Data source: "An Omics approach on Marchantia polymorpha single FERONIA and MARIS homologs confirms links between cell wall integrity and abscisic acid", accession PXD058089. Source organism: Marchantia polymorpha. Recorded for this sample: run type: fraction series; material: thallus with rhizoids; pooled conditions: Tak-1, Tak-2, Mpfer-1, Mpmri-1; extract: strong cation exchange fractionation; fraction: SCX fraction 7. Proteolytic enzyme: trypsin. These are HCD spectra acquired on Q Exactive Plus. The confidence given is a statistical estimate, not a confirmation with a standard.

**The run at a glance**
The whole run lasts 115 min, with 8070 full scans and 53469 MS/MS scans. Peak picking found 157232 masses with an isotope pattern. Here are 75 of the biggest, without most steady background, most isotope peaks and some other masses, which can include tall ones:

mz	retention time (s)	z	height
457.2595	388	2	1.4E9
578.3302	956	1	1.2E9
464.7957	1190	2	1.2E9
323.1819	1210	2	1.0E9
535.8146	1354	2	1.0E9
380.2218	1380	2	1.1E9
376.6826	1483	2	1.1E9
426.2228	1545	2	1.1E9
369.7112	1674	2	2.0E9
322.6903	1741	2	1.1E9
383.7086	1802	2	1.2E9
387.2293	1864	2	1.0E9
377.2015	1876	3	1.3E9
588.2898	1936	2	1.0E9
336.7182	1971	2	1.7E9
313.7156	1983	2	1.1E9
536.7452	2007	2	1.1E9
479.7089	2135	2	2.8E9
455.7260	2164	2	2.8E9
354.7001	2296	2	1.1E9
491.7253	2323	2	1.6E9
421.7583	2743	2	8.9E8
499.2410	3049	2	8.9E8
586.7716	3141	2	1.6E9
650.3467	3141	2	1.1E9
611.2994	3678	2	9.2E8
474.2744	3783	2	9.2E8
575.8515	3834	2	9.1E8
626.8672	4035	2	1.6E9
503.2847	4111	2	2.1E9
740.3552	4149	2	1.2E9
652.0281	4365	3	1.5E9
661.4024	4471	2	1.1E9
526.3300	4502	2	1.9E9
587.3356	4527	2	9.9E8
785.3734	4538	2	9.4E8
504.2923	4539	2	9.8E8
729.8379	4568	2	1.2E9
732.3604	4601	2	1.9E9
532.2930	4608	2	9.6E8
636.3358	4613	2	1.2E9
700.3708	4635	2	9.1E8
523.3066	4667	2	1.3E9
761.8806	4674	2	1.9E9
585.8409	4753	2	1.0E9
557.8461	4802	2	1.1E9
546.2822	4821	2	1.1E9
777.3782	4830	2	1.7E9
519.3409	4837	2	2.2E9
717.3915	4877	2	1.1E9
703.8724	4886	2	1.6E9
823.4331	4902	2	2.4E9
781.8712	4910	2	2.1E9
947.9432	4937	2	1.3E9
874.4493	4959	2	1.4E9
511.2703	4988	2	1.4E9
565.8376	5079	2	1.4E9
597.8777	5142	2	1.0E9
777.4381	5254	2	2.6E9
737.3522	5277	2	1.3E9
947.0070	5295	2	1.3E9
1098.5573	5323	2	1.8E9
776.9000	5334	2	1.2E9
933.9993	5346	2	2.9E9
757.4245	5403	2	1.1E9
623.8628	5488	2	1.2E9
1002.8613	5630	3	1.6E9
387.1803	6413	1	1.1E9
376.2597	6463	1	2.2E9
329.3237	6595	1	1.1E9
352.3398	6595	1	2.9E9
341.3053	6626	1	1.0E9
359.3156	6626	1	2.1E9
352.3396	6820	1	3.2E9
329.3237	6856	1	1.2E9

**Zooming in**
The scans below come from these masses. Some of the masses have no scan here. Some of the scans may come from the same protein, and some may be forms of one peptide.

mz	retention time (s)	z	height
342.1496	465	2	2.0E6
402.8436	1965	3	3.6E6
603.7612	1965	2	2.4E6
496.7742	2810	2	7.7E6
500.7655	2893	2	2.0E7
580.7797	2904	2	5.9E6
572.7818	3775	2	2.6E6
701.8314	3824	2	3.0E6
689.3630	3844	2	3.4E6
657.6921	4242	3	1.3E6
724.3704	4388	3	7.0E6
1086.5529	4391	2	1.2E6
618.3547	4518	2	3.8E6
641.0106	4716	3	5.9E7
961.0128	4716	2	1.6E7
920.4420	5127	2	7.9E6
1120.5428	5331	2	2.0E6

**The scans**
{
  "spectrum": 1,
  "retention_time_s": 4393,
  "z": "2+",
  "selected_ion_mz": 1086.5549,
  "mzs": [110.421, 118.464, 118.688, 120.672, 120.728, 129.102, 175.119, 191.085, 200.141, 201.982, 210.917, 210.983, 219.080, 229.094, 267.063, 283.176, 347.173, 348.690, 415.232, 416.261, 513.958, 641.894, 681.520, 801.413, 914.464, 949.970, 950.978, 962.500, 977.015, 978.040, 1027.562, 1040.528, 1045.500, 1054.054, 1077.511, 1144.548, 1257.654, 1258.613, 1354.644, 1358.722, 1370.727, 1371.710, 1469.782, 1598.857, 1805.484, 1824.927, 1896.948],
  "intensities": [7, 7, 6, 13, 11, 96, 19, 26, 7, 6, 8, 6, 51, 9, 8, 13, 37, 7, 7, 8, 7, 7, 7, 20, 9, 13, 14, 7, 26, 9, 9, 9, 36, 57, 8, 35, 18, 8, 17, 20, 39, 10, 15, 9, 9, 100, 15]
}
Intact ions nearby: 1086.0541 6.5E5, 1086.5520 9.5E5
Fragment assignments:
1824.927  y16
1054.054  parent-CH4SO++
219.080  b2
1370.727  y12
347.173  b3
1045.500  y9
1144.548  y10
191.085  a2
977.015  y17++
801.413  y7
175.119  y1
1257.654  y11
1469.782  y13
283.176  b3-CH4SO
1598.857  y14
914.464  b8
1027.562  b9
200.141  int AK
Candidate: M[Oxidation]AKPEEVLIVEDENGNIVR isolated at M+1
Confidence: 99%
From: Importin N-terminal domain-containing protein (Mp_7g03970, A0AAF6BVX9)

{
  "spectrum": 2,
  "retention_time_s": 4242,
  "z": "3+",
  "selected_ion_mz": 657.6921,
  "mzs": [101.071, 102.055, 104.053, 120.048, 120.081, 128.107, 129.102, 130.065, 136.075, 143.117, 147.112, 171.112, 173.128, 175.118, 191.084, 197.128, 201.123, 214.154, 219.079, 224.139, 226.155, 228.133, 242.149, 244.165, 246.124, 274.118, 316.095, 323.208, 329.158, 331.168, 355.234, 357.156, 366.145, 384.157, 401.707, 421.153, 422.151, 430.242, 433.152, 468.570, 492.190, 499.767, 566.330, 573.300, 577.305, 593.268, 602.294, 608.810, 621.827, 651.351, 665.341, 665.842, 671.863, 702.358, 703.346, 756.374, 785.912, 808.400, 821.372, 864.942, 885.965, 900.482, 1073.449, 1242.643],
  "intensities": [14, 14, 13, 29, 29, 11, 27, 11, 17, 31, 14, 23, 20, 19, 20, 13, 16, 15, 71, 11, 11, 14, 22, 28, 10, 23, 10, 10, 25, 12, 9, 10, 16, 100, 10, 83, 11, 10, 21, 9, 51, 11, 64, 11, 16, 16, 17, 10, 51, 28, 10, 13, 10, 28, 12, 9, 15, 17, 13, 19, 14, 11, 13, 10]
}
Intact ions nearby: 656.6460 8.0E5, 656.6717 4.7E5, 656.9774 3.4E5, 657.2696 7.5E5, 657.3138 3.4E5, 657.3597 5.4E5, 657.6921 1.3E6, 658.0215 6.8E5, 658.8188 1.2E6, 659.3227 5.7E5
Fragment assignments:
244.165  y2
129.102  y1-H2O
173.128  a2
602.294  y5
201.123  b2
785.912  y14++
101.071  imm. Q
147.112  y1
885.965  y16++
104.053  imm. M
226.155  y2-H2O
671.863  y12++
Candidate: VTSLDLSGQNLIKPM[Oxidation]NPK
Confidence: 80%
Next best: none of these [20%]
From: Protein kinase domain-containing protein (Mp_1g08560, A0AAF6AMZ4), if the peptide is right
Another precursor seems to contribute: QLLSQASPPKVEDFPSAR [z=3] - y1 175.118, b2 242.149, b3 355.234, y4 430.242, y5 577.305, y7 821.372, y11 1242.643

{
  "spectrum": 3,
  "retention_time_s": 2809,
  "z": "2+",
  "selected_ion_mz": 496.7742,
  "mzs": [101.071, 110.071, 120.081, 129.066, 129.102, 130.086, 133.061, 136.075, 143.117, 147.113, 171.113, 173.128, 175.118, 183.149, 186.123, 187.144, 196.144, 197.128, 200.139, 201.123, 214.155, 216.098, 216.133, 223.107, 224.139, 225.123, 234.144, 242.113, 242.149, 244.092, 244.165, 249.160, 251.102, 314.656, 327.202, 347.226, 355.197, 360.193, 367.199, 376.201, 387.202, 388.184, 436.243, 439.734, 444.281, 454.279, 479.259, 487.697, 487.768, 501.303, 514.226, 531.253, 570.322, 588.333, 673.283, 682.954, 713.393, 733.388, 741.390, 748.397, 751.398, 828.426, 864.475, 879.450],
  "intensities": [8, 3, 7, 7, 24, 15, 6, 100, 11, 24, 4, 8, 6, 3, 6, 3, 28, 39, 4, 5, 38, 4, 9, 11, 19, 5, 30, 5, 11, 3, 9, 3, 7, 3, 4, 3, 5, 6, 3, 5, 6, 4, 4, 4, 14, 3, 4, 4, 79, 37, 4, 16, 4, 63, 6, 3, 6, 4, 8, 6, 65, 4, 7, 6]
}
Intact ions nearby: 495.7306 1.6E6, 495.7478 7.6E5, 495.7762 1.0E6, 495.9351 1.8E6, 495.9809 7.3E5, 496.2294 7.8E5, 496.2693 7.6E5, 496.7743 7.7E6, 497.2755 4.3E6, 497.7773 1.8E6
Fragment assignments:
136.075  imm. Y
487.768  parent-H2O++
751.398  y7
588.333  y6
214.155  a2
501.303  y5
234.144  y2
129.102  y1-H2O
147.113  y1
224.139  b2-H2O
531.253  b5-H2O
130.086  y1-NH3
444.281  y4
242.149  b2
223.107  int YS-CO
216.133  y2-H2O
101.071  a1
741.390  b7-H2O
173.128  int LS-CO
251.102  int YS
864.475  y8
387.202  b3-H2O
355.197  int SGPL
242.113  int SGP
225.123  b2-NH3
376.201  y7++
201.123  int LS
733.388  y7-H2O
388.184  b3-NH3
828.426  b8-H2O
570.322  y6-H2O
367.199  y7-H2O++
347.226  y3
Candidate: QLYSGPLSK
Confidence: 99%
From: Importin N-terminal domain-containing protein (Mp_7g03970, A0AAF6BVX9)

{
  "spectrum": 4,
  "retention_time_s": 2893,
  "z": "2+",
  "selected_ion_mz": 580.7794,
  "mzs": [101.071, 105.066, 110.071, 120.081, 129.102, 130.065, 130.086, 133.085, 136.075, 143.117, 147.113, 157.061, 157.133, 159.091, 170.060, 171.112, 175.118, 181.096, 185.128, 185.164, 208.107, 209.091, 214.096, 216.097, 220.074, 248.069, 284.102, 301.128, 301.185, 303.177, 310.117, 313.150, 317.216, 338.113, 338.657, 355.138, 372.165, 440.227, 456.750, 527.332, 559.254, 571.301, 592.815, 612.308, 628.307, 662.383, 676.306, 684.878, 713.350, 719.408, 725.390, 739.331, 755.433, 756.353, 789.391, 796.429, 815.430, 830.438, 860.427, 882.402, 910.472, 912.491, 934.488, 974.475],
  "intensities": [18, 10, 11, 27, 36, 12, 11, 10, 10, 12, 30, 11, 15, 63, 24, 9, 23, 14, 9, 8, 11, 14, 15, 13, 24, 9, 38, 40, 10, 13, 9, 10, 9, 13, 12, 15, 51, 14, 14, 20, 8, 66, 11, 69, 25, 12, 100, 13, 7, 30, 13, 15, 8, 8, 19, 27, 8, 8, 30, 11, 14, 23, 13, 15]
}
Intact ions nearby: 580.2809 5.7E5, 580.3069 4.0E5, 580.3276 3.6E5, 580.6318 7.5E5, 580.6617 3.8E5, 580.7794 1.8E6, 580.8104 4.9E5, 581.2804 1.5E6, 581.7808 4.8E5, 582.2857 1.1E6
Fragment assignments:
676.306  y5
612.308  y5-CH4SO
159.091  imm. W
372.165  b3
301.128  b2
284.102  b2-NH3
860.427  y7
796.429  y7-CH4SO
175.118  y1
789.391  y6
101.071  imm. Q
355.138  b3-NH3
974.475  y8
910.472  y8-CH4SO
725.390  y6-CH4SO
303.177  y2
338.657  y5++
Candidate: WNALPM[Oxidation]EQR
Confidence: 99%
From: Importin N-terminal domain-containing protein (Mp_7g03970, A0AAF6BVX9)
Another precursor seems to contribute: QPSQGPTFGIK [z=2] - y1 147.113, b3 313.150, y3 317.216, y6 662.383, y7 719.408

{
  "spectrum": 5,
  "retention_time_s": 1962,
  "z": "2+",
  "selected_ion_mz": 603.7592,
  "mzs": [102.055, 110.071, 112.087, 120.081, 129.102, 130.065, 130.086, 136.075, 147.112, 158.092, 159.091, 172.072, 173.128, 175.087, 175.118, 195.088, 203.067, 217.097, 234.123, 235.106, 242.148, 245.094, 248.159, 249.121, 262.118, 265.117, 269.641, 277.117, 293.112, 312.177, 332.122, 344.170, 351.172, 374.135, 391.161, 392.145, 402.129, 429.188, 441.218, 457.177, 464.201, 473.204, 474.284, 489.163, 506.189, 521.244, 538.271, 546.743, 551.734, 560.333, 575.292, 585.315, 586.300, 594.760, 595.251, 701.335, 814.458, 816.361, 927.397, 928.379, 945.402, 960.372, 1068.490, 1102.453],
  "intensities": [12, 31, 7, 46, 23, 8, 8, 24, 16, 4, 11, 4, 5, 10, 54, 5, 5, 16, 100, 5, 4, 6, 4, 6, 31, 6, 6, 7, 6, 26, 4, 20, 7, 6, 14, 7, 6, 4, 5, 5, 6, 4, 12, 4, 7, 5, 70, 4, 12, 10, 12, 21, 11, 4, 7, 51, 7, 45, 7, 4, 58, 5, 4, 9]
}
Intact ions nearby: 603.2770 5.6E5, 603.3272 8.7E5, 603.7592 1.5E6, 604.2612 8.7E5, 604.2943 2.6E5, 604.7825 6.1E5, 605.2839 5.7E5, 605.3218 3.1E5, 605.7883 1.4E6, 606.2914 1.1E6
Fragment assignments:
234.123  a2
538.271  y4
945.402  y7
175.118  y1
701.335  y5
120.081  imm. F
816.361  y6
262.118  b2
110.071  imm. H
312.177  y2
136.075  imm. Y
391.161  b3
102.055  imm. E
506.189  b4
277.117  int FE
351.172  y5++
927.397  y7-H2O
112.087  imm. R-NH3
392.145  int FED
595.251  parent-NH3++
269.641  y4++
464.201  y7-H2O++
245.094  b2-NH3
374.135  b3-NH3
249.121  int FE-CO
521.244  y4-NH3
441.218  y3
473.204  y7++
928.379  y7-NH3
594.760  parent-H2O++
158.092  y1-NH3
546.743  y8++
489.163  b4-NH3
Candidate: NFEDYPEHR
Confidence: 90%
From: Importin N-terminal domain-containing protein (Mp_7g03970, A0AAF6BVX9)

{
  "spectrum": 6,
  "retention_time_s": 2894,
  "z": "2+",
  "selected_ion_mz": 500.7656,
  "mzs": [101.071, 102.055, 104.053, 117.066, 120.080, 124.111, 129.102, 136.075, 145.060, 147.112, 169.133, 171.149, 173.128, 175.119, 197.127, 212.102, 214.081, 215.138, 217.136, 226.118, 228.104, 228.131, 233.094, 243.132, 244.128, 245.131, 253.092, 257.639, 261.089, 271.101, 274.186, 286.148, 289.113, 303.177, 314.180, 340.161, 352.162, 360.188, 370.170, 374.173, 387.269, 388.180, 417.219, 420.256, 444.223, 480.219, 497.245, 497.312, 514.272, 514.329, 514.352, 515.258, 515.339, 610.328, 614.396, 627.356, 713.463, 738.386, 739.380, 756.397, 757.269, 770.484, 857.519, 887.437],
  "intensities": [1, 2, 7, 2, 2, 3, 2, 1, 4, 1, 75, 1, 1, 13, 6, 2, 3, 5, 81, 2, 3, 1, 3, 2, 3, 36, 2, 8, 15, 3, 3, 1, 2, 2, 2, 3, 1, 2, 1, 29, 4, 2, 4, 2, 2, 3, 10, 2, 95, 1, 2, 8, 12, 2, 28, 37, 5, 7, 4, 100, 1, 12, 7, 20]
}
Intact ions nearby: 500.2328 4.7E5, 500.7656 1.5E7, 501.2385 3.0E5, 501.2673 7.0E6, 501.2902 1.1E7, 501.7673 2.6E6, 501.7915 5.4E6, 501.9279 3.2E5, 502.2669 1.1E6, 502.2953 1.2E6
Fragment assignments:
756.397  y6
514.272  y4
217.136  a2
627.356  y5
245.131  b2
374.173  b3
887.437  y7
261.089  int ME
175.119  y1
497.245  y4-NH3
257.639  y4++
738.386  y6-H2O
104.053  imm. M
215.138  int EL-CO
417.219  y3
233.094  int ME-CO
340.161  int PNQ
314.180  y5++
303.177  y2
212.102  int PN
610.328  y5-NH3
243.132  int EL
102.055  imm. E
444.223  y7++
286.148  y2-NH3
101.071  imm. Q
Candidate: LMELPNQR
Confidence: 99%
From: Importin N-terminal domain-containing protein (Mp_7g03970, A0AAF6BVX9)
Another precursor seems to contribute: GSSGVVQLVR [z=2] - b2 145.060, y2 274.186, b4 289.113, y3 387.269, b5 388.180, y5 614.396, y6 713.463, y7 770.484, y8 857.519

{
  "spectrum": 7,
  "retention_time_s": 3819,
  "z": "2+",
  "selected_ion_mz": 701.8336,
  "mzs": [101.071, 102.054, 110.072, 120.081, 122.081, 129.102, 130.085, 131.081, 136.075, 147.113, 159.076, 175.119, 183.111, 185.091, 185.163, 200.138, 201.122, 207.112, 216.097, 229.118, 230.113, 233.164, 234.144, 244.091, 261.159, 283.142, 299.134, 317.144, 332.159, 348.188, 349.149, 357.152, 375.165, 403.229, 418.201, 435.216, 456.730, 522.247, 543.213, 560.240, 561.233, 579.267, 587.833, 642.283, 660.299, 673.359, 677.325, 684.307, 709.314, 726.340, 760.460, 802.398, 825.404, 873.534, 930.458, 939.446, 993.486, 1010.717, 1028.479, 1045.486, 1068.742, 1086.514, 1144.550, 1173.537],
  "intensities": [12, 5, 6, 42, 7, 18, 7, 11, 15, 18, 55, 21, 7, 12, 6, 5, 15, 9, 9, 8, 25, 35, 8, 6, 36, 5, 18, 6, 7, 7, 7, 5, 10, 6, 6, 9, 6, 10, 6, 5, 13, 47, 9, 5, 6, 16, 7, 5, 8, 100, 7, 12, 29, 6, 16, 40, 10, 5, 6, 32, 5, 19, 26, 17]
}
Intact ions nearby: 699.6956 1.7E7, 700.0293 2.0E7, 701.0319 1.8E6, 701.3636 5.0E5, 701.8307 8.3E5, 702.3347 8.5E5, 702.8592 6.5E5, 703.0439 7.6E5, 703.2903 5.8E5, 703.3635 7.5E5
Fragment assignments:
726.340  y7
159.076  b2
579.267  y6
120.081  imm. F
939.446  y9
825.404  y8
230.113  b3
1086.514  y10
129.102  y1-H2O
147.113  y1
299.134  b4-H2O
1173.537  y11
561.233  b6-NH3
131.081  a2
522.247  y5
435.216  y4
216.097  int GAS
234.144  y2
709.314  y7-NH3
348.188  y3
130.085  y1-NH3
677.325  b7
349.149  int SFN
660.299  b7-NH3
317.144  b4
560.240  b6-H2O
Candidate: TGASFNVFGSSNSK
Confidence: 99%
From: Uncharacterized protein (Mp_6g18760, A0AAF6BTJ6)

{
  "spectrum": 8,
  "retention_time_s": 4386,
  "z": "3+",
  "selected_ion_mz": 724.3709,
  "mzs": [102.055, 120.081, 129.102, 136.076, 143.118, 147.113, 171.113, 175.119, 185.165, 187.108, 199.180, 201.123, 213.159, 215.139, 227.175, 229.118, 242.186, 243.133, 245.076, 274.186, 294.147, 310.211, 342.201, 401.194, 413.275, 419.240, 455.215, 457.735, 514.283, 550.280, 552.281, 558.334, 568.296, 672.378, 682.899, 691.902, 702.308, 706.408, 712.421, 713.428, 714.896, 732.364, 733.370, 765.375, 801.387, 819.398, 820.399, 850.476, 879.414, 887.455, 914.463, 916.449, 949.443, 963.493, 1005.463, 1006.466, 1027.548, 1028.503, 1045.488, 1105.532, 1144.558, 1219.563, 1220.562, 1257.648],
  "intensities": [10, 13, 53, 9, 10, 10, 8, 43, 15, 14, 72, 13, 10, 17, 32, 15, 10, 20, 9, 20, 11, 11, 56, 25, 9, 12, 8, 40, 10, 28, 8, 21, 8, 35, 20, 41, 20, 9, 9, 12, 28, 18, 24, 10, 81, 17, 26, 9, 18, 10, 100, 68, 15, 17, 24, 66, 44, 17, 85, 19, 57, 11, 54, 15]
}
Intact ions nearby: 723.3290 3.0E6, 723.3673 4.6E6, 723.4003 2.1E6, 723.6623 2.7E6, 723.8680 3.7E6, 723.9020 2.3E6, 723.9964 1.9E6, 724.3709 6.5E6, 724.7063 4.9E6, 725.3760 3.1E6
Fragment assignments:
914.463  b8
1045.488  y9
801.387  b7
199.180  int LI-CO
916.449  y8
1144.558  y10
342.201  int EVL
1027.548  b9
175.119  y1
457.735  b8++
672.378  y6
227.175  int LI
401.194  b7++
558.334  y5
274.186  y2
702.308  b6
185.165  int VL-CO
229.118  int EV
1257.648  y11
201.123  int EV-CO
213.159  int VL
102.055  imm. E
514.283  b9++
245.076  int ED
455.215  int PEEV
568.296  int PEEVL
Candidate: M[Oxidation]AKPEEVLIVEDENGNIVR
Confidence: 99%
From: Importin N-terminal domain-containing protein (Mp_7g03970, A0AAF6BVX9)

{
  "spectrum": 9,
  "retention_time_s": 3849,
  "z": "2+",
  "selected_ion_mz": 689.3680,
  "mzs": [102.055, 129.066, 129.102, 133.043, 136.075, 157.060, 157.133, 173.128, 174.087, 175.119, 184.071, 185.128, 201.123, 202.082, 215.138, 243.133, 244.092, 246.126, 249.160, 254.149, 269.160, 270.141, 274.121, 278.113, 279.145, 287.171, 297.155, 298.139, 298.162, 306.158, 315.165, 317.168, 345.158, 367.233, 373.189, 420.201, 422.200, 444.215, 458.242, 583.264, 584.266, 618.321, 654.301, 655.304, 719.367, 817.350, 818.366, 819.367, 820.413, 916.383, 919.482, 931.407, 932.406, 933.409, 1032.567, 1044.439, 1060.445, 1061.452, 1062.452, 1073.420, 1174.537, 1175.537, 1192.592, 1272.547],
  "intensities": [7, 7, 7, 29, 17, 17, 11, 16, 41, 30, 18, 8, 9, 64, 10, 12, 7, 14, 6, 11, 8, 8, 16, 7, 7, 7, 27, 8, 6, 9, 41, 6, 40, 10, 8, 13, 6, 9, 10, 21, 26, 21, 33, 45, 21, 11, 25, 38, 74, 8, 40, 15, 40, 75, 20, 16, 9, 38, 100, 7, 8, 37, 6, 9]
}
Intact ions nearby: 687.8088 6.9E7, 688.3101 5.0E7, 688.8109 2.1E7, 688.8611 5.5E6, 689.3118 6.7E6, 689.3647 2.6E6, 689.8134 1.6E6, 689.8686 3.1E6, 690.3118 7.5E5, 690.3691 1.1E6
Fragment assignments: none made
Candidate: unassigned
Seems to contain ions of: NSLENYAYNMR [z=2] - y1 175.119, b2 202.082, y2 306.158, b3 315.165, y3 420.201, y4 583.264, y5 654.301, y7 931.407, y8 1060.445

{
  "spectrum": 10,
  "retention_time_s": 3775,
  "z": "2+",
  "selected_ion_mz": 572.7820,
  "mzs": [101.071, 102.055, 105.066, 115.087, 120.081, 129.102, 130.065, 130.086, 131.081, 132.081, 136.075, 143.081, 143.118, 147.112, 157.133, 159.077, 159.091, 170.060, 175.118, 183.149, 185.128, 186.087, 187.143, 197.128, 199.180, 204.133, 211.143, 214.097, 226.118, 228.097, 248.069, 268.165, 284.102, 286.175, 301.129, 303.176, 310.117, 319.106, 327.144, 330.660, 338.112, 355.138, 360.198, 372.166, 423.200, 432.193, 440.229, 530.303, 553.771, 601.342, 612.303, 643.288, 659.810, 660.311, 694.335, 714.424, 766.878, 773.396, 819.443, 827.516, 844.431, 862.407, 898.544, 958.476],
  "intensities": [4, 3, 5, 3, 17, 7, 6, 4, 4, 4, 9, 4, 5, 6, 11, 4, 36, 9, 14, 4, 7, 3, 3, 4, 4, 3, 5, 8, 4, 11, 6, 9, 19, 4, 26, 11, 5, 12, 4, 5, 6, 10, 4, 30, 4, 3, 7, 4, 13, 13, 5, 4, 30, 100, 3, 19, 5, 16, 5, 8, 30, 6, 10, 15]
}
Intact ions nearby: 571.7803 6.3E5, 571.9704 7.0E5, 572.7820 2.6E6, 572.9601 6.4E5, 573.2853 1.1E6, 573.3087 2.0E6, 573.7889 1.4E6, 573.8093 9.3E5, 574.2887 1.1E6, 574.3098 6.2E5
Relative to scan 4, the neutral mass is about 15.99 Da lighter. Shared peaks include that scan's b2, b3, y1 and y2. Shifted by that mass, divided by the ion's charge: scan 4's y5 to 660.311, y5++ to 330.660, y6 to 773.396, y7 to 844.431, y8 to 958.476.
Fragment assignments:
660.311  y5
159.091  imm. W
844.431  y7
372.166  b3
301.129  b2
284.102  b2-NH3
773.396  y6
958.476  y8
175.118  y1
303.176  y2
157.133  int AL-CO
355.138  b3-NH3
185.128  int AL
330.660  y5++
211.143  int LP
643.288  y5-NH3
183.149  int LP-CO
101.071  imm. Q
186.087  int NA
102.055  imm. E
Candidate: WNALPMEQR
Confidence: 99%
From: Importin N-terminal domain-containing protein (Mp_7g03970, A0AAF6BVX9)
Another precursor seems to contribute: SC[Carbamidomethyl]AILAAVGQR [z=2] - b2 248.069, b3 319.106, y3 360.198, b4 432.193, y5 530.303, y6 601.342, y7 714.424, y9 898.544

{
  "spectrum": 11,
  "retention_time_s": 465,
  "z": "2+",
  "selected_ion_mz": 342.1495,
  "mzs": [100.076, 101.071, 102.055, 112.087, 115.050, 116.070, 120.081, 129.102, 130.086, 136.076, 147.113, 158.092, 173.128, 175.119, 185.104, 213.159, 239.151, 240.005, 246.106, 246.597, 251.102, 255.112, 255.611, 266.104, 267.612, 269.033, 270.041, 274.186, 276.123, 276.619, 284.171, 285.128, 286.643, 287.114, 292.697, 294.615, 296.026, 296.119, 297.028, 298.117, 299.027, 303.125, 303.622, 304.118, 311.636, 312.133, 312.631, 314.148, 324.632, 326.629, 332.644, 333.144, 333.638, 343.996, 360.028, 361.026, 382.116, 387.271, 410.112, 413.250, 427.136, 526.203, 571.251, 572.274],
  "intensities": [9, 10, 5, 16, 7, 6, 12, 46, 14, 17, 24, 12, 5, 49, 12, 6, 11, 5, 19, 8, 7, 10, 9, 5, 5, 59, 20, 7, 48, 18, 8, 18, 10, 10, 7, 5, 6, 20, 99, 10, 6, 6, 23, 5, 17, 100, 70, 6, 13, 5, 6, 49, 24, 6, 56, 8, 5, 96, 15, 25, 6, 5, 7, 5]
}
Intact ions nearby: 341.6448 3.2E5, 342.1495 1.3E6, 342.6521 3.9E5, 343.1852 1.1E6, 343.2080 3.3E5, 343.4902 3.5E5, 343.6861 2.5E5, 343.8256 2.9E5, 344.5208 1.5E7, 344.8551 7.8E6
Fragment assignments: none made
Candidate: no confident match

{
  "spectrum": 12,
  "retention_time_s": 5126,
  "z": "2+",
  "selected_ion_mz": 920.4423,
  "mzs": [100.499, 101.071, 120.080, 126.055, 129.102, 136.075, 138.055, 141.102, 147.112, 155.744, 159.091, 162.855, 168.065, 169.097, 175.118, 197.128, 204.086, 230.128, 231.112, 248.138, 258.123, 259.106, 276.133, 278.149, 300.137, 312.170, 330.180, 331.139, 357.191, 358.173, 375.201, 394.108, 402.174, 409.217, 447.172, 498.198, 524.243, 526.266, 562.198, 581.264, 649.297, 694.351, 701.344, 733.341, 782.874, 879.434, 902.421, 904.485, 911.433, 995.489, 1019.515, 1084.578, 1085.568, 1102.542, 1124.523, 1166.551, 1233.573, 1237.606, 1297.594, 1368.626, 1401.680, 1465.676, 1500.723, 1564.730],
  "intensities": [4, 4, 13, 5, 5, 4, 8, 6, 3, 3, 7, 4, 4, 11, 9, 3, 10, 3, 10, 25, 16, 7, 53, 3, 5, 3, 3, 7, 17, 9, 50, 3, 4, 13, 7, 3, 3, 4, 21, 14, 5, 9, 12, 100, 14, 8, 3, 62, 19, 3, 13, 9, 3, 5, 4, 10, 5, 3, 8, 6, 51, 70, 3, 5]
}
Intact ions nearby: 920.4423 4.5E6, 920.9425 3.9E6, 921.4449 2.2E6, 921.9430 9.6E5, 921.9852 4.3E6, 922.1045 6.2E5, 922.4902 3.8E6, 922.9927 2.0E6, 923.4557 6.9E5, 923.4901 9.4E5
Fragment assignments:
733.341  y13++
1465.676  y13
904.485  y8
276.133  b2
1401.680  y13-CH4SO
375.201  b3
248.138  a2
562.198  int PAMM[Oxidation]D
911.433  parent-H2O++
357.191  b3-H2O
258.123  b2-H2O
581.264  y5
782.874  y14++
120.080  imm. F
409.217  y3
1019.515  y9
701.344  y13-CH4SO++
169.097  int PA
1166.551  y10
175.118  y1
358.173  b3-NH3
694.351  y6
1297.594  y11
447.172  int PAMM[Oxidation]
259.106  b2-NH3
1368.626  y12
141.102  int PA-CO
1564.730  y14
649.297  y11++
300.137  int PAM
1102.542  y10-CH4SO
136.075  imm. Y
101.071  a1
526.266  b5-NH3
394.108  int MM[Oxidation]D
524.243  y4
197.128  int VP
Candidate: QFVPAMM[Oxidation]DPILGDYAR
Confidence: 98%
From: Importin N-terminal domain-containing protein (Mp_7g03970, A0AAF6BVX9)

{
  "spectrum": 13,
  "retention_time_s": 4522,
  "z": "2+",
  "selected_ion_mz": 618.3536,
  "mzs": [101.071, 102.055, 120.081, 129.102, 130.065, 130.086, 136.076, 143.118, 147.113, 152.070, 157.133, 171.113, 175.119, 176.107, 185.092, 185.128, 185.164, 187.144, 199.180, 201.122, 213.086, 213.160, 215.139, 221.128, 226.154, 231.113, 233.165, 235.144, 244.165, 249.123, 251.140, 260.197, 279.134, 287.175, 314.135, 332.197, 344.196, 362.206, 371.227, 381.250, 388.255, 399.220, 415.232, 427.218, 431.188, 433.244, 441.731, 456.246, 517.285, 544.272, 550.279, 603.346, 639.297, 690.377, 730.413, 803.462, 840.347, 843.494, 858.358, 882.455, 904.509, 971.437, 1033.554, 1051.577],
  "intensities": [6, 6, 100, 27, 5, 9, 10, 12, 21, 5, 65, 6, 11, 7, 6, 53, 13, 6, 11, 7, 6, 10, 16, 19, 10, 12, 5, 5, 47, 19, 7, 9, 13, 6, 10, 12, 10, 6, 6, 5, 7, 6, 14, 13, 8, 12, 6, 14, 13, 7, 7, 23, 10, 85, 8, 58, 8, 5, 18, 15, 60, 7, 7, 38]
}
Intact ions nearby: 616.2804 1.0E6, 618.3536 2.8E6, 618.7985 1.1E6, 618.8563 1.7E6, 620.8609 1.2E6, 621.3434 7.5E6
Fragment assignments:
120.081  imm. F
690.377  y6
157.133  a2
904.509  y8
803.462  y7
185.128  b2
1051.577  y9
129.102  y1-H2O
603.346  y5
147.113  y1
221.128  int FT-CO
249.123  int FT
215.139  int TL
415.232  b4-H2O
517.285  y9-H2O++
332.197  b3
231.113  int FT-H2O
433.244  b4
344.196  int LFT-H2O
130.086  y1-NH3
260.197  y2
431.188  int SSQQ
201.122  int LS
388.255  y3
101.071  imm. Q
187.144  int TL-CO
371.227  y3-NH3
362.206  int LFT
Candidate: ALFTLSSQQLK
Confidence: 99%
From: Importin N-terminal domain-containing protein (Mp_7g03970, A0AAF6BVX9)

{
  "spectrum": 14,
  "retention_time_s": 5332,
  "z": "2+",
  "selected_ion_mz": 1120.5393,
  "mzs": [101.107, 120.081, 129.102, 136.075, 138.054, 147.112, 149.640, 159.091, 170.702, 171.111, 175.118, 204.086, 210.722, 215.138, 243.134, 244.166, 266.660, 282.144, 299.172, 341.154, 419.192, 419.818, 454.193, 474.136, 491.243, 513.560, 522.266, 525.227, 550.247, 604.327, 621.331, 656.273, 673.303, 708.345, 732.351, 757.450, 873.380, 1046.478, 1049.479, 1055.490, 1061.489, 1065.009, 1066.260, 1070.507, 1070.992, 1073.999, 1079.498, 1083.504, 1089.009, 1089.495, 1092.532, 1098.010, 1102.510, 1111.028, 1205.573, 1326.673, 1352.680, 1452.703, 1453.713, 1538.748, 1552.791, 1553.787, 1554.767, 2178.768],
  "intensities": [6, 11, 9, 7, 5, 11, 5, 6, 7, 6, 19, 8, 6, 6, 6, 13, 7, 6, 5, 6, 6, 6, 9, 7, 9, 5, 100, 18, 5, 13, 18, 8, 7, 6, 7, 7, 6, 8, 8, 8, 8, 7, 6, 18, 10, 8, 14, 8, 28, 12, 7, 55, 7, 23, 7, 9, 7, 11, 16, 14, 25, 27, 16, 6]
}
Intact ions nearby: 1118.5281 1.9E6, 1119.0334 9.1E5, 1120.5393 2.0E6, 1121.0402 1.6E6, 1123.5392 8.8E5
Fragment assignments: none made
Candidate: not identified

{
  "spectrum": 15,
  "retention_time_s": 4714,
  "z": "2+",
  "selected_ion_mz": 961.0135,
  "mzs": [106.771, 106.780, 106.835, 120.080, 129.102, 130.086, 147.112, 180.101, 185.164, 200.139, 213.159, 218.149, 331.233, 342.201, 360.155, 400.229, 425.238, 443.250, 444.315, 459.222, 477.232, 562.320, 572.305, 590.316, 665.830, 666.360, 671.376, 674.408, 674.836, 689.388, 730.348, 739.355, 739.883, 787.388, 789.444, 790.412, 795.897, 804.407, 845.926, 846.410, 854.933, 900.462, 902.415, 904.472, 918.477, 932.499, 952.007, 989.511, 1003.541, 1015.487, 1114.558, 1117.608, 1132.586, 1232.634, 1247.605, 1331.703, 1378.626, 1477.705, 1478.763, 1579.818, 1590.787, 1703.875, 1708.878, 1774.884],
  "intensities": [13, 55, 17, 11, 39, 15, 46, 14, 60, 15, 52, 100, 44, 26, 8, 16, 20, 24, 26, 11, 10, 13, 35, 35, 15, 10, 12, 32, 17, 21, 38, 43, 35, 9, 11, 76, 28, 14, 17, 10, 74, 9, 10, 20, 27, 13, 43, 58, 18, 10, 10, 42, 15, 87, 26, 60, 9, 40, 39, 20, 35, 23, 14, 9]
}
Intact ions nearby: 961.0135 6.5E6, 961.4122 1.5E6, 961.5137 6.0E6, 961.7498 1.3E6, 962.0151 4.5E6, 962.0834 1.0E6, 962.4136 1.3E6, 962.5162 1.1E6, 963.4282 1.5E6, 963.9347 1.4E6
Fragment assignments:
218.149  y2
1232.634  y11
790.412  y14++
854.933  y15++
185.164  a2
1331.703  y12
989.511  y9
213.159  b2
147.112  y1
331.233  y3
739.355  b13++
952.007  parent-H2O++
1117.608  y10
1477.705  b13
129.102  y1-H2O
1478.763  y13
730.348  b13-H2O++
572.305  b5-H2O
1590.787  b14
590.316  b5
739.883  y13++
674.408  y6
795.897  b14++
918.477  y8
342.201  b3
444.315  y4
1247.605  b11
443.250  b4
1703.875  b15
689.388  b6
904.472  y16++
1579.818  y14
425.238  b4-H2O
1003.541  b9
674.836  b12++
845.926  y15-H2O++
130.086  y1-NH3
200.139  y2-H2O
1132.586  b10
665.830  b12-H2O++
804.407  b7
1708.878  y15
562.320  a5
932.499  b8
671.376  b6-H2O
120.080  imm. F
477.232  int VETF
666.360  y12++
900.462  y8-H2O
787.388  b14-NH3++
Candidate: LVETFVDKAEDTELIAK
Confidence: 99%
From: Importin N-terminal domain-containing protein (Mp_7g03970, A0AAF6BVX9)

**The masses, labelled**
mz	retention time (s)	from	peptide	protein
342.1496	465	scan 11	unknown	-
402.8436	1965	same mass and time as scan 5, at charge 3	NFEDYPEHR	Importin N-terminal domain-containing protein (A0AAF6BVX9)
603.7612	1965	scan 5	NFEDYPEHR	Importin N-terminal domain-containing protein (A0AAF6BVX9)
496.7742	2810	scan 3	QLYSGPLSK	Importin N-terminal domain-containing protein (A0AAF6BVX9)
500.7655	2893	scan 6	LMELPNQR	Importin N-terminal domain-containing protein (A0AAF6BVX9)
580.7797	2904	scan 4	WNALPM[Oxidation]EQR	Importin N-terminal domain-containing protein (A0AAF6BVX9)
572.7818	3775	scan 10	WNALPMEQR	Importin N-terminal domain-containing protein (A0AAF6BVX9)
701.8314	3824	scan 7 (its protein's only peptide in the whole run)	TGASFNVFGSSNSK	Uncharacterized protein (A0AAF6BTJ6) (rests on one peptide)
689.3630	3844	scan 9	unknown	-
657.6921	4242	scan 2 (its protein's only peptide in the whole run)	VTSLDLSGQNLIKPM[Oxidation]NPK (uncertain)	Protein kinase domain-containing protein (A0AAF6AMZ4), if the peptide is right (rests on one peptide)
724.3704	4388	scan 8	M[Oxidation]AKPEEVLIVEDENGNIVR	Importin N-terminal domain-containing protein (A0AAF6BVX9)
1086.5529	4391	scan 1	M[Oxidation]AKPEEVLIVEDENGNIVR isolated at M+1	Importin N-terminal domain-containing protein (A0AAF6BVX9)
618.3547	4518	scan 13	ALFTLSSQQLK	Importin N-terminal domain-containing protein (A0AAF6BVX9)
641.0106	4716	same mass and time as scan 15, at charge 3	LVETFVDKAEDTELIAK	Importin N-terminal domain-containing protein (A0AAF6BVX9)
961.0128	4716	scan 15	LVETFVDKAEDTELIAK	Importin N-terminal domain-containing protein (A0AAF6BVX9)
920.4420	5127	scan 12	QFVPAMM[Oxidation]DPILGDYAR	Importin N-terminal domain-containing protein (A0AAF6BVX9)
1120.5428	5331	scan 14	unknown	-

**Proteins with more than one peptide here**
- Scans 1, 3, 4, 5, 6, 8, 10, 12, 13 and 15: 8 peptides of Importin N-terminal domain-containing protein (Mp_7g03970, A0AAF6BVX9). These scans cover residues 81-89, 409-417, 426-444, 659-666, 760-792, 839-847 and 864-874 of its 1075 residues.